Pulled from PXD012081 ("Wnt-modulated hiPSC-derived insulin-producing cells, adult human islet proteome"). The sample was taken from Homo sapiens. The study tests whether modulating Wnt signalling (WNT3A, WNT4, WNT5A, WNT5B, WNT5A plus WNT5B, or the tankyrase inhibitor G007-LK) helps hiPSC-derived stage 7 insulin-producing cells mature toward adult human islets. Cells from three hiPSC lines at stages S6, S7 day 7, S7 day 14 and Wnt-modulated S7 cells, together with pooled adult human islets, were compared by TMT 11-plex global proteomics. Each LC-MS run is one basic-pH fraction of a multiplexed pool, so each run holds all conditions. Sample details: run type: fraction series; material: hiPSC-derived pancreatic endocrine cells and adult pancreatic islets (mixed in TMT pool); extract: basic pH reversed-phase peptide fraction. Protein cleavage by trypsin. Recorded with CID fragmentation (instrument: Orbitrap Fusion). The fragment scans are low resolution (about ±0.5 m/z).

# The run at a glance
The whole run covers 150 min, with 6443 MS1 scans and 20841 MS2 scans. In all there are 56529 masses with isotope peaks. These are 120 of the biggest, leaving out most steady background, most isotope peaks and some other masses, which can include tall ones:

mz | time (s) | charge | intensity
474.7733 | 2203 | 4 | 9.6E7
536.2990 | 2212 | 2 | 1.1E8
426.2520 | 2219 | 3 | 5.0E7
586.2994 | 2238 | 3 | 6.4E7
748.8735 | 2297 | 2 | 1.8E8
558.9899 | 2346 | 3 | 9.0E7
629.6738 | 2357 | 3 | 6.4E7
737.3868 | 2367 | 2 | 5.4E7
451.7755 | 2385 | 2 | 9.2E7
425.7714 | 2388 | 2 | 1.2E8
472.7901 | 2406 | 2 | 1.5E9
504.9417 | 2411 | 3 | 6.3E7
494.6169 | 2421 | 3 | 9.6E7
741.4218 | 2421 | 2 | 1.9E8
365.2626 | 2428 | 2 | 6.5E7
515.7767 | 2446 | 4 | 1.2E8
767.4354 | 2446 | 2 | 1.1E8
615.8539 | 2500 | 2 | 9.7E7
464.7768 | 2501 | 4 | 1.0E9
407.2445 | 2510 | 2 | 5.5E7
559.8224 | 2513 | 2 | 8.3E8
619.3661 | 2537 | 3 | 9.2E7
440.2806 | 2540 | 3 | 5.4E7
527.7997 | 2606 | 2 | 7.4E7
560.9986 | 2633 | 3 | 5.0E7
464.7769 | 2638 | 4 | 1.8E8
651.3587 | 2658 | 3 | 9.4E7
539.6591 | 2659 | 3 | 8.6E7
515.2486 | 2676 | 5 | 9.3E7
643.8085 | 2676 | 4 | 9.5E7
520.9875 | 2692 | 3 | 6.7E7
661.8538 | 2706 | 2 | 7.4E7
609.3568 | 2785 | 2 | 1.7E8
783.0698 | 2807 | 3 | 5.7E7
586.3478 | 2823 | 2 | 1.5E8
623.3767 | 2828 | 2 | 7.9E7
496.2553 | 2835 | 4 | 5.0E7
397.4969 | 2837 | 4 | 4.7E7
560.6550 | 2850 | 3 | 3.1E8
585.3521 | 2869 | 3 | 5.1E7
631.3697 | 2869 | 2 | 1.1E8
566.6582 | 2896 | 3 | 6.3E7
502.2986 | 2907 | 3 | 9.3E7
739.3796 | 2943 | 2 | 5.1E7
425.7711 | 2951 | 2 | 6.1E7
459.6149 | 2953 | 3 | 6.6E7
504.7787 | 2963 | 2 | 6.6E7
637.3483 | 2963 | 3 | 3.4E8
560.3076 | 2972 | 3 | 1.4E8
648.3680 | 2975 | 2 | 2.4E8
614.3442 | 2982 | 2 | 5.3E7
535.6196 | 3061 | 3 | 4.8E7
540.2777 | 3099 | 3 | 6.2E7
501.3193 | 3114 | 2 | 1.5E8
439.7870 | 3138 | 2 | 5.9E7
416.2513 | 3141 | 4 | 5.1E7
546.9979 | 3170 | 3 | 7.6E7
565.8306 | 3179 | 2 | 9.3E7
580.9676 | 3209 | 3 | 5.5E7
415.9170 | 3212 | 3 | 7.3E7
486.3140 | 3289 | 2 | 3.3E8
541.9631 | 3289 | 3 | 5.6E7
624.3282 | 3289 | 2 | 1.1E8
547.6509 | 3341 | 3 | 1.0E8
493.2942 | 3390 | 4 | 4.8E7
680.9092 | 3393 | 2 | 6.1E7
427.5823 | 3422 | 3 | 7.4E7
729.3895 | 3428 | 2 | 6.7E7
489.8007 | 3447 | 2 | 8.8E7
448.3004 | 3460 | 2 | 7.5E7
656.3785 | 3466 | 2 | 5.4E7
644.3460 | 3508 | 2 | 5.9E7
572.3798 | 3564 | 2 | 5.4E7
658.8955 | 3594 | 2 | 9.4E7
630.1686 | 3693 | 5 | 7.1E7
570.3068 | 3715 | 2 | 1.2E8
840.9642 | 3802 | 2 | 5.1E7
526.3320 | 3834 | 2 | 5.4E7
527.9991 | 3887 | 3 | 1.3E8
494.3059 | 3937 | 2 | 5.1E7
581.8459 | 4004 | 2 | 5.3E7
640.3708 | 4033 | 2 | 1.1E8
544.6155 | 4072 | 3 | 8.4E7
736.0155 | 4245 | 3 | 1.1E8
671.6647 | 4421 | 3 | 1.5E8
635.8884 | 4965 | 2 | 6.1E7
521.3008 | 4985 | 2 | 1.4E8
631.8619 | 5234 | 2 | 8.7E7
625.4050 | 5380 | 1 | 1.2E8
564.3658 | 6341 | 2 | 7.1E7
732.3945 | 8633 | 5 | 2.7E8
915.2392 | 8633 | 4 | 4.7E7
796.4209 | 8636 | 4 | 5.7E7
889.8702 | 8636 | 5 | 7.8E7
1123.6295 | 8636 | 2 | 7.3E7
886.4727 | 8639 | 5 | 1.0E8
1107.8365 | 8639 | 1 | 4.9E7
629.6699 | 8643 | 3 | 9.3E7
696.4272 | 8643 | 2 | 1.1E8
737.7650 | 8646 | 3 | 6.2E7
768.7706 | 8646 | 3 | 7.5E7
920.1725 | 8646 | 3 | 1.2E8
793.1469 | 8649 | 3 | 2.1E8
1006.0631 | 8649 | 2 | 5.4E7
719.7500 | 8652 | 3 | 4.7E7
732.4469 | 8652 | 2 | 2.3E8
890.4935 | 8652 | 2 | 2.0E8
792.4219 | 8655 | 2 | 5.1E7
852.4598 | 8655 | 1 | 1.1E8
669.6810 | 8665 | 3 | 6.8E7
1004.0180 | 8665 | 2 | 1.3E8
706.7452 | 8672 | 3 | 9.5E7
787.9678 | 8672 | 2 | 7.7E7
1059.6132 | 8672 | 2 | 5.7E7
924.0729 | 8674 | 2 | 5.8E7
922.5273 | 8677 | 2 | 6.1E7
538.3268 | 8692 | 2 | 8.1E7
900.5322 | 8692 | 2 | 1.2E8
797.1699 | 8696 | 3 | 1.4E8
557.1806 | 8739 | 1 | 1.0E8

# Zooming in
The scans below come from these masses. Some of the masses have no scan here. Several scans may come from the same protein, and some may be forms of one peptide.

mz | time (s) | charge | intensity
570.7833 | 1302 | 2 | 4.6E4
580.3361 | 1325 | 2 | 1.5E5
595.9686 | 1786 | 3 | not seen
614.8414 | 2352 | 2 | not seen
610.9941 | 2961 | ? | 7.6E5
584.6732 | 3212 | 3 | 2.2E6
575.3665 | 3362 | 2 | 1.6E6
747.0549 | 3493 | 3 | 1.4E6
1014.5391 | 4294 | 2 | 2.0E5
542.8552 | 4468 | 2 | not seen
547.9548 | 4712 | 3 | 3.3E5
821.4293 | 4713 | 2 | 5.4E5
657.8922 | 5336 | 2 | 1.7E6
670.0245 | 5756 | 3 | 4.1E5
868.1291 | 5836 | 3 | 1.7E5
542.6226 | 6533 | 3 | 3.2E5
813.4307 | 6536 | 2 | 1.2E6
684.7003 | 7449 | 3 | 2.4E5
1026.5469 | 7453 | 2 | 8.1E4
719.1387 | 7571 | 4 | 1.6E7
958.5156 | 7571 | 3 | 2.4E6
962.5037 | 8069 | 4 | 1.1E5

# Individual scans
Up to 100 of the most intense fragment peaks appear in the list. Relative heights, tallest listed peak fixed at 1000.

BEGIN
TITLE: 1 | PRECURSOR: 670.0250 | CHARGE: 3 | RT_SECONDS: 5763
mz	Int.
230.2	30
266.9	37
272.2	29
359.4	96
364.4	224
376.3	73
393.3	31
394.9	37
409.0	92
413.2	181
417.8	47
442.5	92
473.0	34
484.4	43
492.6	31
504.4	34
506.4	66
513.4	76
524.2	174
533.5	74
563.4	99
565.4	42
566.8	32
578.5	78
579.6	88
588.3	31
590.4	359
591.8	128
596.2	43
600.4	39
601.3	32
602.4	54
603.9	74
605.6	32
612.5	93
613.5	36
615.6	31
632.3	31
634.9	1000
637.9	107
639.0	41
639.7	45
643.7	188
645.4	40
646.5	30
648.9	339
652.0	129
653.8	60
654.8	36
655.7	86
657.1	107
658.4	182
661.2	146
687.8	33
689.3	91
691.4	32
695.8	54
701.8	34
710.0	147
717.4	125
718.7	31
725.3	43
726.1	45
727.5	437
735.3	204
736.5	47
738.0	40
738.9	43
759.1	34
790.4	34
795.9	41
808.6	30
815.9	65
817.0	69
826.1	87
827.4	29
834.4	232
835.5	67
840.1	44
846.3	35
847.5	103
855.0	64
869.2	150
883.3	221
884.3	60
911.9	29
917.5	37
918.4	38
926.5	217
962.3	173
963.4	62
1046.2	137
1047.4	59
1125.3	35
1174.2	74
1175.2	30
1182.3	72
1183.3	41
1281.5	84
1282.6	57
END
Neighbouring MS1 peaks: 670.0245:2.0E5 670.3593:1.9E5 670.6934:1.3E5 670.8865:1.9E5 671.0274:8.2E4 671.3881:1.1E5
Top candidate: (+229.16)-YLQTVQYGVHGNFPR
Est. probability: 99%
Peak assignments: 272.2 -> y_2 +PR, 590.4 -> y_5 +GNF, 727.5 -> y_6 +H, 364.4 -> y_6^2+, 826.1 -> y_7 +V, 883.3 -> y_8 +G, 442.5 -> y_8^2+, 1046.2 -> y_9 +Y, 524.2 -> y_9^2+, 687.8 -> y_12^2+ +TVQ, 735.3 -> b_4, 834.4 -> b_5 +V, 962.3 -> b_6 +Q, 563.4 -> b_7^2+ +Y, 591.8 -> b_8^2+ +G, 1281.5 -> b_9 +V, 710.0 -> b_10^2+ +H, 869.2 -> b_13^2+ +GNF, 917.5 -> b_14^2+ +P, 717.4 -> b_4-H2O, 736.5 -> b_4 M+1, 835.5 -> b_5 M+1, 884.3 -> y_8 M+1, 963.4 -> b_6 M+1, 1047.4 -> y_9 M+1, 1282.6 -> b_9 M+1

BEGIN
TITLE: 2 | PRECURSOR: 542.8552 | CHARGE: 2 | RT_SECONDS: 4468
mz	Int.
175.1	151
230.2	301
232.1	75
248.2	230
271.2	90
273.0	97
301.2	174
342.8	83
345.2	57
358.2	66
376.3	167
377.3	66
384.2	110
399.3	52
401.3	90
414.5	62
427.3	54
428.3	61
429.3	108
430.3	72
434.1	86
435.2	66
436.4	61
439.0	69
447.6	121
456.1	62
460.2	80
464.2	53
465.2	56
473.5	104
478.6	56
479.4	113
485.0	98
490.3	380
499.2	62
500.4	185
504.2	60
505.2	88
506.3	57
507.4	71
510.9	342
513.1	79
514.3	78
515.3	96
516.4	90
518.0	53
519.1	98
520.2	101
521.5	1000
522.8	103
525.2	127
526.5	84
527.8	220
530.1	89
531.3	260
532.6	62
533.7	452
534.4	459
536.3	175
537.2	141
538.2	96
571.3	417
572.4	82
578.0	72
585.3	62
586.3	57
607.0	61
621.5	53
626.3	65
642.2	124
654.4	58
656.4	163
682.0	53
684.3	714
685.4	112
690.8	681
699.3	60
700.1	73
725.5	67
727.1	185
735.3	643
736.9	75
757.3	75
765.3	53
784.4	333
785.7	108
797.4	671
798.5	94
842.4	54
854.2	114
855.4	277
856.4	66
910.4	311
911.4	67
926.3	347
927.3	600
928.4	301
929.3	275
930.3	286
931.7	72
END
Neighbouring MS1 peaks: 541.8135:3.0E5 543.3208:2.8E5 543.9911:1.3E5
Top candidate: (+229.16)-AGAAAILIR
Est. probability: 99%
Peak assignments: 175.1 -> y_1 +R, 585.3 -> y_5, 656.4 -> y_6 +A, 784.4 -> y_8 +GA, 301.2 -> b_1 +(+229.16)-A, 358.2 -> b_2 +G, 429.3 -> b_3 +A, 571.3 -> b_5 +AA, 684.3 -> b_6 +I, 797.4 -> b_7 +L, 910.4 -> b_8 +I, 273.0 -> a_1, 401.3 -> y_3 or a_3, 533.7 -> parent-H2O^2+, 572.4 -> b_5 M+1, 685.4 -> b_6 M+1, 798.5 -> b_7 M+1, 911.4 -> b_8 M+1

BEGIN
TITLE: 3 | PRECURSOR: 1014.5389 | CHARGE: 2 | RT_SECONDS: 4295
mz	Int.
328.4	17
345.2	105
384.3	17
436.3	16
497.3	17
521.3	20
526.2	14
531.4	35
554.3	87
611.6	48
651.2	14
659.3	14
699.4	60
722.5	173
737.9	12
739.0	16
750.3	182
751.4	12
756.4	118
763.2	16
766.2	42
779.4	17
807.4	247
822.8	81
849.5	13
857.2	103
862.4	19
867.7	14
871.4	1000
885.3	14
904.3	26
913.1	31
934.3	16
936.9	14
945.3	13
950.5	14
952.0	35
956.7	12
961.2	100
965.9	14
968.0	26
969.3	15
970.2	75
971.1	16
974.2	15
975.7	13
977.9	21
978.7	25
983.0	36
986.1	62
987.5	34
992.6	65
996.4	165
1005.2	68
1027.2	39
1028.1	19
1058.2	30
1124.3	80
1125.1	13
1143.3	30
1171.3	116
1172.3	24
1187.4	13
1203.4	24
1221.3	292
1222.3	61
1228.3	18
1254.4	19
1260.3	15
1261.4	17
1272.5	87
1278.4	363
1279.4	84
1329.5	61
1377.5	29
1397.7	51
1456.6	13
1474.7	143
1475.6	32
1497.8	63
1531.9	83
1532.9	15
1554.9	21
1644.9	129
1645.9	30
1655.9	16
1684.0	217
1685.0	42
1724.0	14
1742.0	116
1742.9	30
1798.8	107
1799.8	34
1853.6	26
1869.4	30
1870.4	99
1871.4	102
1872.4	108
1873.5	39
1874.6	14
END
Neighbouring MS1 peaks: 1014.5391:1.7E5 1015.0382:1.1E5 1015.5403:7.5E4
Top candidate: (+229.16)-GPP(+15.99)GPVGPPGLTGPAGEP(+15.99)GR
Est. probability: 75%
Peak assignments: 345.2 -> y_3 +P(+15.99)GR, 531.4 -> y_5 +GE, 699.4 -> y_7 +PA, 756.4 -> y_8 +G, 857.2 -> y_9 +T, 1221.3 -> y_13, 1278.4 -> y_14 +G, 1377.5 -> y_15 +V, 1474.7 -> y_16 +P, 1531.9 -> y_17 +G, 1644.9 -> y_18 +P(+15.99), 822.8 -> y_18^2+, 1742.0 -> y_19 +P, 871.4 -> y_19^2+, 554.3 -> b_4, 750.3 -> b_6 +PV, 807.4 -> b_7 +G, 904.3 -> b_8 +P, 1171.3 -> b_11 +PGL, 1272.5 -> b_12 +T, 1329.5 -> b_13 +G, 1497.8 -> b_15 +PA, 1554.9 -> b_16 +G, 1684.0 -> b_17 +E, 722.5 -> a_6, 751.4 -> b_6 M+1, 1172.3 -> b_11 M+1, 1222.3 -> y_13 M+1, 1279.4 -> y_14 M+1, 1475.6 -> y_16 M+1, 1532.9 -> y_17 M+1, 1645.9 -> y_18 M+1, 1685.0 -> b_17 M+1, 1742.9 -> y_19 M+1

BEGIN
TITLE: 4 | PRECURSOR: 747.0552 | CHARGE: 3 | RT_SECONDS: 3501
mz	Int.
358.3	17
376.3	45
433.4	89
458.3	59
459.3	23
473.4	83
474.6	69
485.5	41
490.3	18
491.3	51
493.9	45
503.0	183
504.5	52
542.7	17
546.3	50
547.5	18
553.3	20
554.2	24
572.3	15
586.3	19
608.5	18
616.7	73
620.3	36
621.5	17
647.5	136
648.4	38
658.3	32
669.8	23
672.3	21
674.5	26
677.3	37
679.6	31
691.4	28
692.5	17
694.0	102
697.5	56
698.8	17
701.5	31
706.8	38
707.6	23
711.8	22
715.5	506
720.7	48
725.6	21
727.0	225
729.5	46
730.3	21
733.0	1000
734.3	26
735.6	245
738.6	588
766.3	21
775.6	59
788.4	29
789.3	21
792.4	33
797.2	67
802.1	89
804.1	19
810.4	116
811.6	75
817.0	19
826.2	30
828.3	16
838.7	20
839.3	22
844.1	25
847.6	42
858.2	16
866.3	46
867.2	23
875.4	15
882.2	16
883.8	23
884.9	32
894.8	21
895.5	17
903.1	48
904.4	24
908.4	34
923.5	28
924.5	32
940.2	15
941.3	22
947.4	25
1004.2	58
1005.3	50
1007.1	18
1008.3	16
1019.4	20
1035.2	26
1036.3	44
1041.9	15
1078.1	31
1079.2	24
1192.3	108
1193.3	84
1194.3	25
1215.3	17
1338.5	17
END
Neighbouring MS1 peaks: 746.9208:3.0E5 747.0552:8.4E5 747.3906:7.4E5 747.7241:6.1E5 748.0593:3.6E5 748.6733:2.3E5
Top candidate: (+229.16)-EDAANN(+0.98)YARGHYTIGK(+229.16)
Est. probability: 80%
Other candidates: (+229.16)-EDAAN(+0.98)NYARGHYTIGK(+229.16) [5%]
These differ only in where the modification sits.
Peak assignments (best match): 376.3 -> y_1 +K(+229.16), 433.4 -> y_2 +G, 546.3 -> y_3 +I, 647.5 -> y_4 +T, 810.4 -> y_5 +Y, 503.0 -> y_7^2+ +GH, 715.5 -> b_11^2+, 547.5 -> y_3 M+1, 648.4 -> y_4 M+1, 811.6 -> y_5 M+1

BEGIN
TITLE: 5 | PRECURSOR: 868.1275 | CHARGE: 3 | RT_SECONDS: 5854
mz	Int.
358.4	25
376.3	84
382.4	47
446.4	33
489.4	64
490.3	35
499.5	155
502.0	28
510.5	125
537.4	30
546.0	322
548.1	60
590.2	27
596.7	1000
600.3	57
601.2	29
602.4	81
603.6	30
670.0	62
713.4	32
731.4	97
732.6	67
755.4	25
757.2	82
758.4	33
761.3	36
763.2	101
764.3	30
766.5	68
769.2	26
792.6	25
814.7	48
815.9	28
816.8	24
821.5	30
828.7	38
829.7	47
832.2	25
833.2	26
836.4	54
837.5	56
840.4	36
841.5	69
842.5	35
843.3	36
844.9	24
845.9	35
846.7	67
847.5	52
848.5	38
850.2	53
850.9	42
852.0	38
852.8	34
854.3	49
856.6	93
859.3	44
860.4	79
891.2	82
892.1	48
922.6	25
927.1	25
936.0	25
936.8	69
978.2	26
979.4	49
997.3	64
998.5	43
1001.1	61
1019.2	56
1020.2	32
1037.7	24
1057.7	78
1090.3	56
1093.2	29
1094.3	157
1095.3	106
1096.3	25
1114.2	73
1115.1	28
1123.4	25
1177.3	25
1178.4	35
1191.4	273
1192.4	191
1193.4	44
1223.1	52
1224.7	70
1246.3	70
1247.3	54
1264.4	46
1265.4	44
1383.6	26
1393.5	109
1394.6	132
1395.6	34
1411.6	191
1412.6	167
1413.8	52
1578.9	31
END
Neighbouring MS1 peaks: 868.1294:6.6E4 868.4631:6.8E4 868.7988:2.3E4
Top candidate: (+229.16)-QQNYQQASSFPPHEELLK(+229.16)
Est. probability: 99%
Peak assignments: 376.3 -> y_1 +K(+229.16), 602.4 -> y_3 +LL, 731.4 -> y_4 +E, 860.4 -> y_5 +E, 1094.3 -> y_7 +PH, 1191.4 -> y_8 +P, 596.7 -> y_8^2+, 757.2 -> y_11^2+ +SSF, 856.6 -> y_13^2+ +QA, 600.3 -> b_3 +(+229.16)-QQN, 763.2 -> b_4 +Y, 891.2 -> b_5 +Q, 1090.3 -> b_7 +QA, 546.0 -> b_7^2+, 1264.4 -> b_9 +SS, 1411.6 -> b_10 +F, 979.4 -> y_6-H2O, 1393.5 -> b_10-H2O, 1394.6 -> b_10-NH3, 499.5 -> y_6^2+ or y_11-NH3^3+, 601.2 -> b_3 M+1, 764.3 -> b_4 M+1, 892.1 -> b_5 M+1, 1095.3 -> y_7 M+1, 1192.4 -> y_8 M+1, 1265.4 -> b_9 M+1, 1395.6 -> b_10-NH3 M+1, 1412.6 -> b_10 M+1

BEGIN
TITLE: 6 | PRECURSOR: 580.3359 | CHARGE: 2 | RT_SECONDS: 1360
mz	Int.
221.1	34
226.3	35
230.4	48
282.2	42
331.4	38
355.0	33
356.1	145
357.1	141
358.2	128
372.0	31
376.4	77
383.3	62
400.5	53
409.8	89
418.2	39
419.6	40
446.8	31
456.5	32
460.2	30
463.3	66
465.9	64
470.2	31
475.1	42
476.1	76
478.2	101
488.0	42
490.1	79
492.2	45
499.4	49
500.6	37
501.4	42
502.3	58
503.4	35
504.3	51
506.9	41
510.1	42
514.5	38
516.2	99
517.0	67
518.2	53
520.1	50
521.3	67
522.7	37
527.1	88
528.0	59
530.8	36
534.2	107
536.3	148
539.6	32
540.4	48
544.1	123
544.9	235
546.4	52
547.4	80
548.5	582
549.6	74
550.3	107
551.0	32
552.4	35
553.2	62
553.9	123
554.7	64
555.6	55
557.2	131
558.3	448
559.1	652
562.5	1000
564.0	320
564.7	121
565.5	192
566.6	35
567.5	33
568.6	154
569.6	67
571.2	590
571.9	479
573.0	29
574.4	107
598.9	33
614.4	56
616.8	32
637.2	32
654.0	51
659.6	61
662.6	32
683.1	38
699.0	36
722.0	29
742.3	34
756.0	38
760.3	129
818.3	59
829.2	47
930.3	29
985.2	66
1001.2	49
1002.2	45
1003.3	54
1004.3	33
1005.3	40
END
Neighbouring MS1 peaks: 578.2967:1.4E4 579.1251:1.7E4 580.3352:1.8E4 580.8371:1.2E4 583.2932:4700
Top candidate: (+229.16)-TSQLTPQR
Est. probability: 90%
Peak assignments: 614.4 -> y_5, 418.2 -> b_2 +(+229.16)-TS, 546.4 -> b_3 +Q, 760.3 -> b_5 +LT, 571.2 -> parent-H2O^2+

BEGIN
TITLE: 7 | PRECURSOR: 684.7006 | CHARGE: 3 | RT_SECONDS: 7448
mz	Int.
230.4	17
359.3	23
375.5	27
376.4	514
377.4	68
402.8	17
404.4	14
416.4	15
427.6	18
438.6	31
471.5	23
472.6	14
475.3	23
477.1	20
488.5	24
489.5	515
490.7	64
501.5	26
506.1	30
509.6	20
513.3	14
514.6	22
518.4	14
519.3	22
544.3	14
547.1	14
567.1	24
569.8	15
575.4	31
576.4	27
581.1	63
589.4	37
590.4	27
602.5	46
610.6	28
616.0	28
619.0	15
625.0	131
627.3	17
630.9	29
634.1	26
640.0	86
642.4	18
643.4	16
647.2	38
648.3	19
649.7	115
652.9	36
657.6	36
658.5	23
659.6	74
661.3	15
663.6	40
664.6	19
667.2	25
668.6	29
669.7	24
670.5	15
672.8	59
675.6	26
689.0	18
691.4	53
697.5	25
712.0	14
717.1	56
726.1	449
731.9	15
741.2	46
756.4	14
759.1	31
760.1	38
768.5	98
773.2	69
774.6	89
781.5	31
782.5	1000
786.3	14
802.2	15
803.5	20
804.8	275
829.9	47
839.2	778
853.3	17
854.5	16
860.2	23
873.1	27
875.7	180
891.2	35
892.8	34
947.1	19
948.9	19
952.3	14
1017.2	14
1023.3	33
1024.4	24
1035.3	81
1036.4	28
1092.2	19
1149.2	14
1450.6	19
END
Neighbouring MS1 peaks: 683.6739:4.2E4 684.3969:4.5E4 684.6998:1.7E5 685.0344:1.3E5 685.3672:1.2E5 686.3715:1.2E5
Top candidate: (+229.16)-EQGFIAC(+57.02)GGEDGLLK(+229.16)
Est. probability: 99%
Peak assignments: 376.4 -> y_1 +K(+229.16), 489.5 -> y_2 +L, 602.5 -> y_3 +L, 659.6 -> y_4 +G, 774.6 -> y_5 +D, 589.4 -> y_9^2+, 625.0 -> y_10^2+ +A, 691.4 -> b_4, 804.8 -> b_5 +I, 875.7 -> b_6 +A, 575.4 -> b_9^2+ +C(+57.02)GG, 640.0 -> b_10^2+ +E, 697.5 -> b_11^2+ +D, 726.1 -> b_12^2+ +G, 782.5 -> b_13^2+ +L, 839.2 -> b_14^2+ +L, 471.5 -> y_2-H2O, 377.4 -> y_1 M+1

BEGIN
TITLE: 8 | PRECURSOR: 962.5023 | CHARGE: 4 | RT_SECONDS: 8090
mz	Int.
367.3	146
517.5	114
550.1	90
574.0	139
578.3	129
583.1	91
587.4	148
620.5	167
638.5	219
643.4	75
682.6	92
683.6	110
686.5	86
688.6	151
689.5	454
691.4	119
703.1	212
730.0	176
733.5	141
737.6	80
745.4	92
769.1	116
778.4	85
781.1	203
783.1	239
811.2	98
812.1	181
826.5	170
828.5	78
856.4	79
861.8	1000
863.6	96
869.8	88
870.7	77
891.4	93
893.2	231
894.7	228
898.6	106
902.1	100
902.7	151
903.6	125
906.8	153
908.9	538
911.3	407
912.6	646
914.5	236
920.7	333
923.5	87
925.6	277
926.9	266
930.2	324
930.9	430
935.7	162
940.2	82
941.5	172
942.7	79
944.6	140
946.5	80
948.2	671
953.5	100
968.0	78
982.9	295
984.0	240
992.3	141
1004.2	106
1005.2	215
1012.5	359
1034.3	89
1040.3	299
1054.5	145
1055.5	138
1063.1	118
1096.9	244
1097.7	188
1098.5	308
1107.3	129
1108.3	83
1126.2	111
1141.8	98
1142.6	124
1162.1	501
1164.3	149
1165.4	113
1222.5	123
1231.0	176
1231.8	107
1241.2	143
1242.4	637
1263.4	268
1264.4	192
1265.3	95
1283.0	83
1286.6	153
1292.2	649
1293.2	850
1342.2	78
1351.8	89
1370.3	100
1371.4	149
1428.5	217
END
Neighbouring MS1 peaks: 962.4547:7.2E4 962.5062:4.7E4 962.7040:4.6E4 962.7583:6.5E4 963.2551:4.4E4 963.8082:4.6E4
Top candidate: (+229.16)-K(+229.16)PWYLEEC(+57.02)SSTLATTYSSGESYDK(+229.16)K(+229.16)
Est. probability: 99%
Peak assignments: 733.5 -> y_2 +K(+229.16)K(+229.16), 550.1 -> y_5^2+ +SYD, 912.6 -> y_12^2+, 948.2 -> y_13^2+ +A, 1286.6 -> y_19^2+, 587.4 -> b_1 +(+229.16)-K(+229.16), 517.5 -> b_4^2+ +PWY, 574.0 -> b_5^2+ +L, 638.5 -> b_6^2+ +E, 703.1 -> b_7^2+ +E, 783.1 -> b_8^2+ +C(+57.02), 826.5 -> b_9^2+ +S, 920.7 -> b_11^2+ +ST, 1012.5 -> b_13^2+ +LA, 1063.1 -> b_14^2+ +T, 1342.2 -> y_20-H2O^2+, 968.0 -> b_12-H2O^2+, 1098.5 -> y_5 or y_16^2+

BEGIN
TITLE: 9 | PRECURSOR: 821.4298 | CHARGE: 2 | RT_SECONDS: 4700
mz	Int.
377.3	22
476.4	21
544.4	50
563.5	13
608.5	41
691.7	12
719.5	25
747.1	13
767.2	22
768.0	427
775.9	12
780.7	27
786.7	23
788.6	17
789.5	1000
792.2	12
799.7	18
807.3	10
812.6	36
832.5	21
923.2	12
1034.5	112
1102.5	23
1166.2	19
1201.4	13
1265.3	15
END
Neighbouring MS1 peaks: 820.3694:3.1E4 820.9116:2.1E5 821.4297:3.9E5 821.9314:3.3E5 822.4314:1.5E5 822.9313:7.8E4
Top candidate: (+229.16)-FVSGVLSDQM(+15.99)SAR
Est. probability: 90%
Peak assignments: 608.5 -> y_5, 377.3 -> b_1 +(+229.16)-F, 476.4 -> b_2 +V, 719.5 -> b_5 +SGV, 832.5 -> b_6 +L, 1034.5 -> b_8 +SD, 812.6 -> parent-H2O^2+

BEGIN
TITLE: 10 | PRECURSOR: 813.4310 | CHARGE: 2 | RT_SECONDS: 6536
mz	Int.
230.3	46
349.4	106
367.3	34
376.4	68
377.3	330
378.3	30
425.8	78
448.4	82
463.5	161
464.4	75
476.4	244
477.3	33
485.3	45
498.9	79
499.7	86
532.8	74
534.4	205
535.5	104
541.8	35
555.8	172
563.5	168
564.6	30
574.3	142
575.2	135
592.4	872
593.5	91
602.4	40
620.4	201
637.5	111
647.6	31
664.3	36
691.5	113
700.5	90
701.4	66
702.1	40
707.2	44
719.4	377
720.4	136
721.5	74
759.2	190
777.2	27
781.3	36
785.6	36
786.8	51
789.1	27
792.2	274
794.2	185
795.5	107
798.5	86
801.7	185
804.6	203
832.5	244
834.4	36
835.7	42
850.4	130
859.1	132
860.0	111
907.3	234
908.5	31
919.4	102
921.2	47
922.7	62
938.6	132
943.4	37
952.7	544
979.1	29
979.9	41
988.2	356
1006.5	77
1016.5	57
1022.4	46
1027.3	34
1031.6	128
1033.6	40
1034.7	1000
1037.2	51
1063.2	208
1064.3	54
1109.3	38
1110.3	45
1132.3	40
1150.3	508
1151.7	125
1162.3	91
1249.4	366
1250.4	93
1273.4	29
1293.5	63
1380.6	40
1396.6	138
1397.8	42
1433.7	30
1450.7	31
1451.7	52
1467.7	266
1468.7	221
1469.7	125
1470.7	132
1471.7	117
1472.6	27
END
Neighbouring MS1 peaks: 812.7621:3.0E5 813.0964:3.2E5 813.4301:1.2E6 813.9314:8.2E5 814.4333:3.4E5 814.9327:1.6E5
Relative to scan 9, the neutral mass is about 16.00 Da lighter. The peaks in common include scan 9's b_1, b_2, b_5, b_6 and b_8. Moved by the same mass: that scan's y_5 to 592.4.
Top candidate: (+229.16)-FVSGVLSDQMSAR
Est. probability: 99%
Peak assignments: 592.4 -> y_5, 707.2 -> y_6 +D, 794.2 -> y_7 +S, 907.3 -> y_8 +L, 1150.3 -> y_11 +SGV, 1249.4 -> y_12 +V, 377.3 -> b_1 +(+229.16)-F, 476.4 -> b_2 +V, 563.5 -> b_3 +S, 620.4 -> b_4 +G, 719.4 -> b_5 +V, 832.5 -> b_6 +L, 1034.7 -> b_8 +SD, 1380.6 -> b_11 +QMS, 1451.7 -> b_12 +A, 574.3 -> y_5-H2O, 602.4 -> b_4-H2O, 1016.5 -> b_8-H2O, 1433.7 -> b_12-H2O, 349.4 -> a_1, 448.4 -> a_2, 691.5 -> a_5, 804.6 -> parent-H2O^2+, 378.3 -> b_1 M+1, 477.3 -> b_2 M+1, 564.6 -> b_3 M+1, 593.5 -> y_5 M+1, 720.4 -> b_5 M+1, 908.5 -> y_8 M+1, 1250.4 -> y_12 M+1

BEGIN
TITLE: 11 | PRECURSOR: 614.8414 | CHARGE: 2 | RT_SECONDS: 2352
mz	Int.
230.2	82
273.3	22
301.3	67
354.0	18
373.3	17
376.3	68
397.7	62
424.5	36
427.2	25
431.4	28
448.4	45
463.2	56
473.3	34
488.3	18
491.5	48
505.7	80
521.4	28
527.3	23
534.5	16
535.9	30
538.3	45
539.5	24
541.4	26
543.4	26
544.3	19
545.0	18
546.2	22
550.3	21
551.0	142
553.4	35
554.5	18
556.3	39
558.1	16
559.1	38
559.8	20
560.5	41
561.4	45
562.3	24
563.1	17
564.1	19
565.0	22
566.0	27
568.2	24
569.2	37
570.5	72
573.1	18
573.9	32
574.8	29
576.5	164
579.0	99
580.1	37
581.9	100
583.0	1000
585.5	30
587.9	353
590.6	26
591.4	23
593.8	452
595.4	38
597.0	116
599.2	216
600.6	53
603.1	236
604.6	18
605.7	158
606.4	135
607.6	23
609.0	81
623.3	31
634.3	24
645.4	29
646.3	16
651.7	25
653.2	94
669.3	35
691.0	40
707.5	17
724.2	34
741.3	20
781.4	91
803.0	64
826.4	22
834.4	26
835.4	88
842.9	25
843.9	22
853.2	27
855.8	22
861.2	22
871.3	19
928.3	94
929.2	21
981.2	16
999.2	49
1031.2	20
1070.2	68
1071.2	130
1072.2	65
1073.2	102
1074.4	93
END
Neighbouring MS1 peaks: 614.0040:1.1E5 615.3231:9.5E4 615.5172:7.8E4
Top candidate: (+229.16)-AFGTC(+57.02)SK(+229.16)
Est. probability: 99%
Peak assignments: 376.3 -> y_1 +K(+229.16), 463.2 -> y_2 +S, 623.3 -> y_3 +C(+57.02), 781.4 -> y_5 +GT, 928.3 -> y_6 +F, 301.3 -> b_1 +(+229.16)-A, 448.4 -> b_2 +F, 835.4 -> b_6-H2O, 273.3 -> a_1, 605.7 -> parent-H2O^2+, 929.2 -> y_6 M+1

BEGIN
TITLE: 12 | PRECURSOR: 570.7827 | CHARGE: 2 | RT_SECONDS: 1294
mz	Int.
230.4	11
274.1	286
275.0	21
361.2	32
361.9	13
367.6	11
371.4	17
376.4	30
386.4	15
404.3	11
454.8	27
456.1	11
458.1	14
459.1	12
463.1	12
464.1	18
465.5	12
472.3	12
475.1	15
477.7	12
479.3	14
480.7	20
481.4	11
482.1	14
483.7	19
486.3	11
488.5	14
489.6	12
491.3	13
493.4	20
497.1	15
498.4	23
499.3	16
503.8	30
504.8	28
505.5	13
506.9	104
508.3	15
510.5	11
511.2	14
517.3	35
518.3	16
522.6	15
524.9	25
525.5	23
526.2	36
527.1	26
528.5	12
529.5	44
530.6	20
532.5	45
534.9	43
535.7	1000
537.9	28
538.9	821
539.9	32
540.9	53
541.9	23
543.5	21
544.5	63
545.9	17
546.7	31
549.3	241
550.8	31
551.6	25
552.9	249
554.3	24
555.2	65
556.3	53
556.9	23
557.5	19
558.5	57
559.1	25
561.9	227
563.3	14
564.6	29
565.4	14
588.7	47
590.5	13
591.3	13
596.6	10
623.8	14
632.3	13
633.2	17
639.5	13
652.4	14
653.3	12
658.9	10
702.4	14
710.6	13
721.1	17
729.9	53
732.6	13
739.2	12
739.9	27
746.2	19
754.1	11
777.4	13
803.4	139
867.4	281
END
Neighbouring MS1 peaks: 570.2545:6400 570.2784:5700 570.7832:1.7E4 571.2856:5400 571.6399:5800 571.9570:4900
Top candidate: not identified

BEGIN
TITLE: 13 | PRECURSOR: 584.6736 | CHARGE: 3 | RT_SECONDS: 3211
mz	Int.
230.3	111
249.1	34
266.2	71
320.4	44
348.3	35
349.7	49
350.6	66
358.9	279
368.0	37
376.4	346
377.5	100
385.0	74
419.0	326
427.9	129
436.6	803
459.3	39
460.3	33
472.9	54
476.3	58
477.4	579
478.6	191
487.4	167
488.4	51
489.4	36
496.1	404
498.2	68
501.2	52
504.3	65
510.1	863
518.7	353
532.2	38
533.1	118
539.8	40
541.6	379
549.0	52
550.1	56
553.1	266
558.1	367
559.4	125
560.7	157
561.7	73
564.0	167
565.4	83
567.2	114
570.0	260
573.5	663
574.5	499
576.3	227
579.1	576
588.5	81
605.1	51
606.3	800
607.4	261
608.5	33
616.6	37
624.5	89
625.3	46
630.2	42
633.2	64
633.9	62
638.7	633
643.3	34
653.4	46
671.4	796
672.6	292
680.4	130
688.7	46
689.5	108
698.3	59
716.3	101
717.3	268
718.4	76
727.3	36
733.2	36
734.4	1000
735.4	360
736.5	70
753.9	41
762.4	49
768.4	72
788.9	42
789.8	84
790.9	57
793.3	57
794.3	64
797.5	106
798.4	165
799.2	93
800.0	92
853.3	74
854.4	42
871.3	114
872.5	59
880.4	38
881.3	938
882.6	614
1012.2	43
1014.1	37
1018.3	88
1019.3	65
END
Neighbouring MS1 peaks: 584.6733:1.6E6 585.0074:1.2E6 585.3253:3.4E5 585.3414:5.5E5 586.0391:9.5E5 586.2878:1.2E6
Top candidate: (+229.16)-QEALPLHQETK(+229.16)
Est. probability: 99%
Peak assignments: 376.4 -> y_1 +K(+229.16), 477.4 -> y_2 +T, 606.3 -> y_3 +E, 734.4 -> y_4 +Q, 871.3 -> y_5 +H, 436.6 -> y_5^2+, 541.6 -> y_7^2+ +PL, 487.4 -> b_2 +(+229.16)-QE, 558.1 -> b_3 +A, 671.4 -> b_4 +L, 768.4 -> b_5 +P, 881.3 -> b_6 +L, 510.1 -> b_7^2+ +H, 638.7 -> b_9^2+ +QE, 717.3 -> y_4-NH3, 624.5 -> y_9-H2O^2+, 377.5 -> y_1 M+1, 478.6 -> y_2 M+1, 488.4 -> b_2 M+1, 607.4 -> y_3 M+1, 672.6 -> b_4 M+1, 718.4 -> y_4-NH3 M+1, 735.4 -> y_4 M+1

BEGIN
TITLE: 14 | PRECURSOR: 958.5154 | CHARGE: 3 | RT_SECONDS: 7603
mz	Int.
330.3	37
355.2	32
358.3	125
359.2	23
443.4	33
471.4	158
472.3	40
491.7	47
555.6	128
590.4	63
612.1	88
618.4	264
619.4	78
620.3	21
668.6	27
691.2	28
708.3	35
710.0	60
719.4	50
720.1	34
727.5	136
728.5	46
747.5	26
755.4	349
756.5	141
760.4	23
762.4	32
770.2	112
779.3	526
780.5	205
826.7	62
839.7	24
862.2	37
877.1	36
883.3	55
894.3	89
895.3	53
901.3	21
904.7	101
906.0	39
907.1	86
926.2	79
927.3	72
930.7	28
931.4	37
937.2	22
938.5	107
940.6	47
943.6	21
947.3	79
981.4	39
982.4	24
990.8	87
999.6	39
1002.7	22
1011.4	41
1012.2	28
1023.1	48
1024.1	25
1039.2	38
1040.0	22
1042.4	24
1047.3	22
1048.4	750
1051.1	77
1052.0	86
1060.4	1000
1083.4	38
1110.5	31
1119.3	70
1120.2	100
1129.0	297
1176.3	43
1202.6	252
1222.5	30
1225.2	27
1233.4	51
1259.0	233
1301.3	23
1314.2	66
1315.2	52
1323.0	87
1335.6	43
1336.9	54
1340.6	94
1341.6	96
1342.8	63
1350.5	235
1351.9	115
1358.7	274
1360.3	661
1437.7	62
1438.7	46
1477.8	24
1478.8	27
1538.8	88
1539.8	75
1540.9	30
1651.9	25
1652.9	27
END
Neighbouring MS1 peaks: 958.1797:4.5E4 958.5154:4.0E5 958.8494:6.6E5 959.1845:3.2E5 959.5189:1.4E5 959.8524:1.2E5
Top candidate: (+229.16)-QLFHPEQLITGK(+229.16)EDAANNYAR
Est. probability: 99%
Peak assignments: 708.3 -> y_6, 779.3 -> y_7 +A, 894.3 -> y_8 +D, 1437.7 -> y_11 +GK(+229.16)E, 1538.8 -> y_12 +T, 770.2 -> y_12^2+, 1651.9 -> y_13 +I, 1060.4 -> y_17^2+, 1129.0 -> y_18^2+ +H, 1202.6 -> y_19^2+ +F, 1259.0 -> y_20^2+ +L, 358.3 -> b_1 +(+229.16)-Q, 471.4 -> b_2 +L, 618.4 -> b_3 +F, 755.4 -> b_4 +H, 555.6 -> b_7^2+ +PEQ, 926.2 -> b_12^2+, 990.8 -> b_13^2+ +E, 1048.4 -> b_14^2+ +D, 1176.3 -> b_17^2+ +AAN, 1233.4 -> b_18^2+ +N, 1350.5 -> b_20^2+ +YA, 762.4 -> y_7-NH3, 330.3 -> a_1, 443.4 -> a_2, 590.4 -> a_3, 727.5 -> a_4, 938.5 -> y_15-NH3^2+ or y_15-H2O^2+, 1341.6 -> b_20-H2O^2+ or b_20-NH3^2+, 359.2 -> b_1 M+1, 472.3 -> b_2 M+1, 619.4 -> b_3 M+1, 756.5 -> b_4 M+1, 780.5 -> y_7 M+1, 895.3 -> y_8 M+1, 1438.7 -> y_11 M+1, 1539.8 -> y_12 M+1, 1652.9 -> y_13 M+1

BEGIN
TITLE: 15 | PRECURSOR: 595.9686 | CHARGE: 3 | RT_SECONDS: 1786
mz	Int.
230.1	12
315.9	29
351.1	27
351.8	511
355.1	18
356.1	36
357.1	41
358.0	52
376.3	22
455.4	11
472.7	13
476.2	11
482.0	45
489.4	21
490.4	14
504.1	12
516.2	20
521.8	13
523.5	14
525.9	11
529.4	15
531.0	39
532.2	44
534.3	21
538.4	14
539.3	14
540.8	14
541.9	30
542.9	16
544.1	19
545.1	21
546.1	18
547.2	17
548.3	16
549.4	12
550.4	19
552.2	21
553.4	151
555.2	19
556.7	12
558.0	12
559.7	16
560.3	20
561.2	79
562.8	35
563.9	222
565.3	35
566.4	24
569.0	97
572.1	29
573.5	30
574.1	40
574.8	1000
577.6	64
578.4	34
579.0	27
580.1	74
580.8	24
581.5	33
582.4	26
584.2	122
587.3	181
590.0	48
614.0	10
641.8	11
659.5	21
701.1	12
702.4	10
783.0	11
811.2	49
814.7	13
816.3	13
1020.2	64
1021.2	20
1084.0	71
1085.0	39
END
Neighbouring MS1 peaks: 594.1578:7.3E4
Top candidate: (+229.16)-K(+229.16)DPYPEEM(+15.99)M(+15.99)R
Est. probability: 75%
Peak assignments: 587.3 -> b_1 +(+229.16)-K(+229.16), 351.8 -> b_2^2+ +D, 659.5 -> b_7^2+

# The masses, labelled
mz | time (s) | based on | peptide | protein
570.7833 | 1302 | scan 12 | unknown | -
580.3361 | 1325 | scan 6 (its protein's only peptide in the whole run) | (+229.16)-TSQLTPQR | IFT46 (rests on one peptide)
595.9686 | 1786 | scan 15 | (+229.16)-K(+229.16)DPYPEEM(+15.99)M(+15.99)R (uncertain) | TJP1, if the peptide is right
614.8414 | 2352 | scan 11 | (+229.16)-AFGTC(+57.02)SK(+229.16) | WDR35
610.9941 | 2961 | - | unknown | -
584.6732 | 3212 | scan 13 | (+229.16)-QEALPLHQETK(+229.16) | KTN1
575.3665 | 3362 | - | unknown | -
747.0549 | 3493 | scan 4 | (+229.16)-EDAANN(+0.98)YARGHYTIGK(+229.16) (site uncertain) | TUBA1A (or a close relative)
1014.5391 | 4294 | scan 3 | (+229.16)-GPP(+15.99)GPVGPPGLTGPAGEP(+15.99)GR (uncertain) | COL2A1, if the peptide is right
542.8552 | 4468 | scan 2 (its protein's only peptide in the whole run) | (+229.16)-AGAAAILIR | IBA57 (rests on one peptide)
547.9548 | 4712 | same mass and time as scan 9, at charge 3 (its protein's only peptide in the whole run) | (+229.16)-FVSGVLSDQM(+15.99)SAR | SLC37A4 (rests on one peptide)
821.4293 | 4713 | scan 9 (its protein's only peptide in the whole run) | (+229.16)-FVSGVLSDQM(+15.99)SAR | SLC37A4 (rests on one peptide)
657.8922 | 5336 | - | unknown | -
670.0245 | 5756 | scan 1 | (+229.16)-YLQTVQYGVHGNFPR | HLTF
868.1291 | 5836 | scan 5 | (+229.16)-QQNYQQASSFPPHEELLK(+229.16) | KTN1
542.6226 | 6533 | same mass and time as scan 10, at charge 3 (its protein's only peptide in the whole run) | (+229.16)-FVSGVLSDQMSAR | SLC37A4 (rests on one peptide)
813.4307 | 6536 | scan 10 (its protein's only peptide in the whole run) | (+229.16)-FVSGVLSDQMSAR | SLC37A4 (rests on one peptide)
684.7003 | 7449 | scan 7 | (+229.16)-EQGFIAC(+57.02)GGEDGLLK(+229.16) | WDR35
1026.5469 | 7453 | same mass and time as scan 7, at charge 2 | (+229.16)-EQGFIAC(+57.02)GGEDGLLK(+229.16) | WDR35
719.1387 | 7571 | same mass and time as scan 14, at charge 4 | (+229.16)-QLFHPEQLITGK(+229.16)EDAANNYAR | TUBA1A (or a close relative)
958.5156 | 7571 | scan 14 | (+229.16)-QLFHPEQLITGK(+229.16)EDAANNYAR | TUBA1A (or a close relative)
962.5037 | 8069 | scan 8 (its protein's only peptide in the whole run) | (+229.16)-K(+229.16)PWYLEEC(+57.02)SSTLATTYSSGESYDK(+229.16)K(+229.16) | PCSK5 (rests on one peptide)

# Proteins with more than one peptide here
- Scans 4 and 14: 2 peptides of Tubulin alpha-1A chain (TUBA1A, Q71U36). These scans cover residues 85-112 of its 451 residues. Each could also come from a close relative.
- Scans 5 and 13: 2 peptides of Kinectin (KTN1, Q86UP2). These scans cover residues 191-201 and 982-999 of its 1357 residues.
- Scans 7 and 11: 2 peptides of WD repeat-containing protein 35 (WDR35, Q9P2L0). These scans cover residues 25-39 and 1080-1086 of its 1181 residues.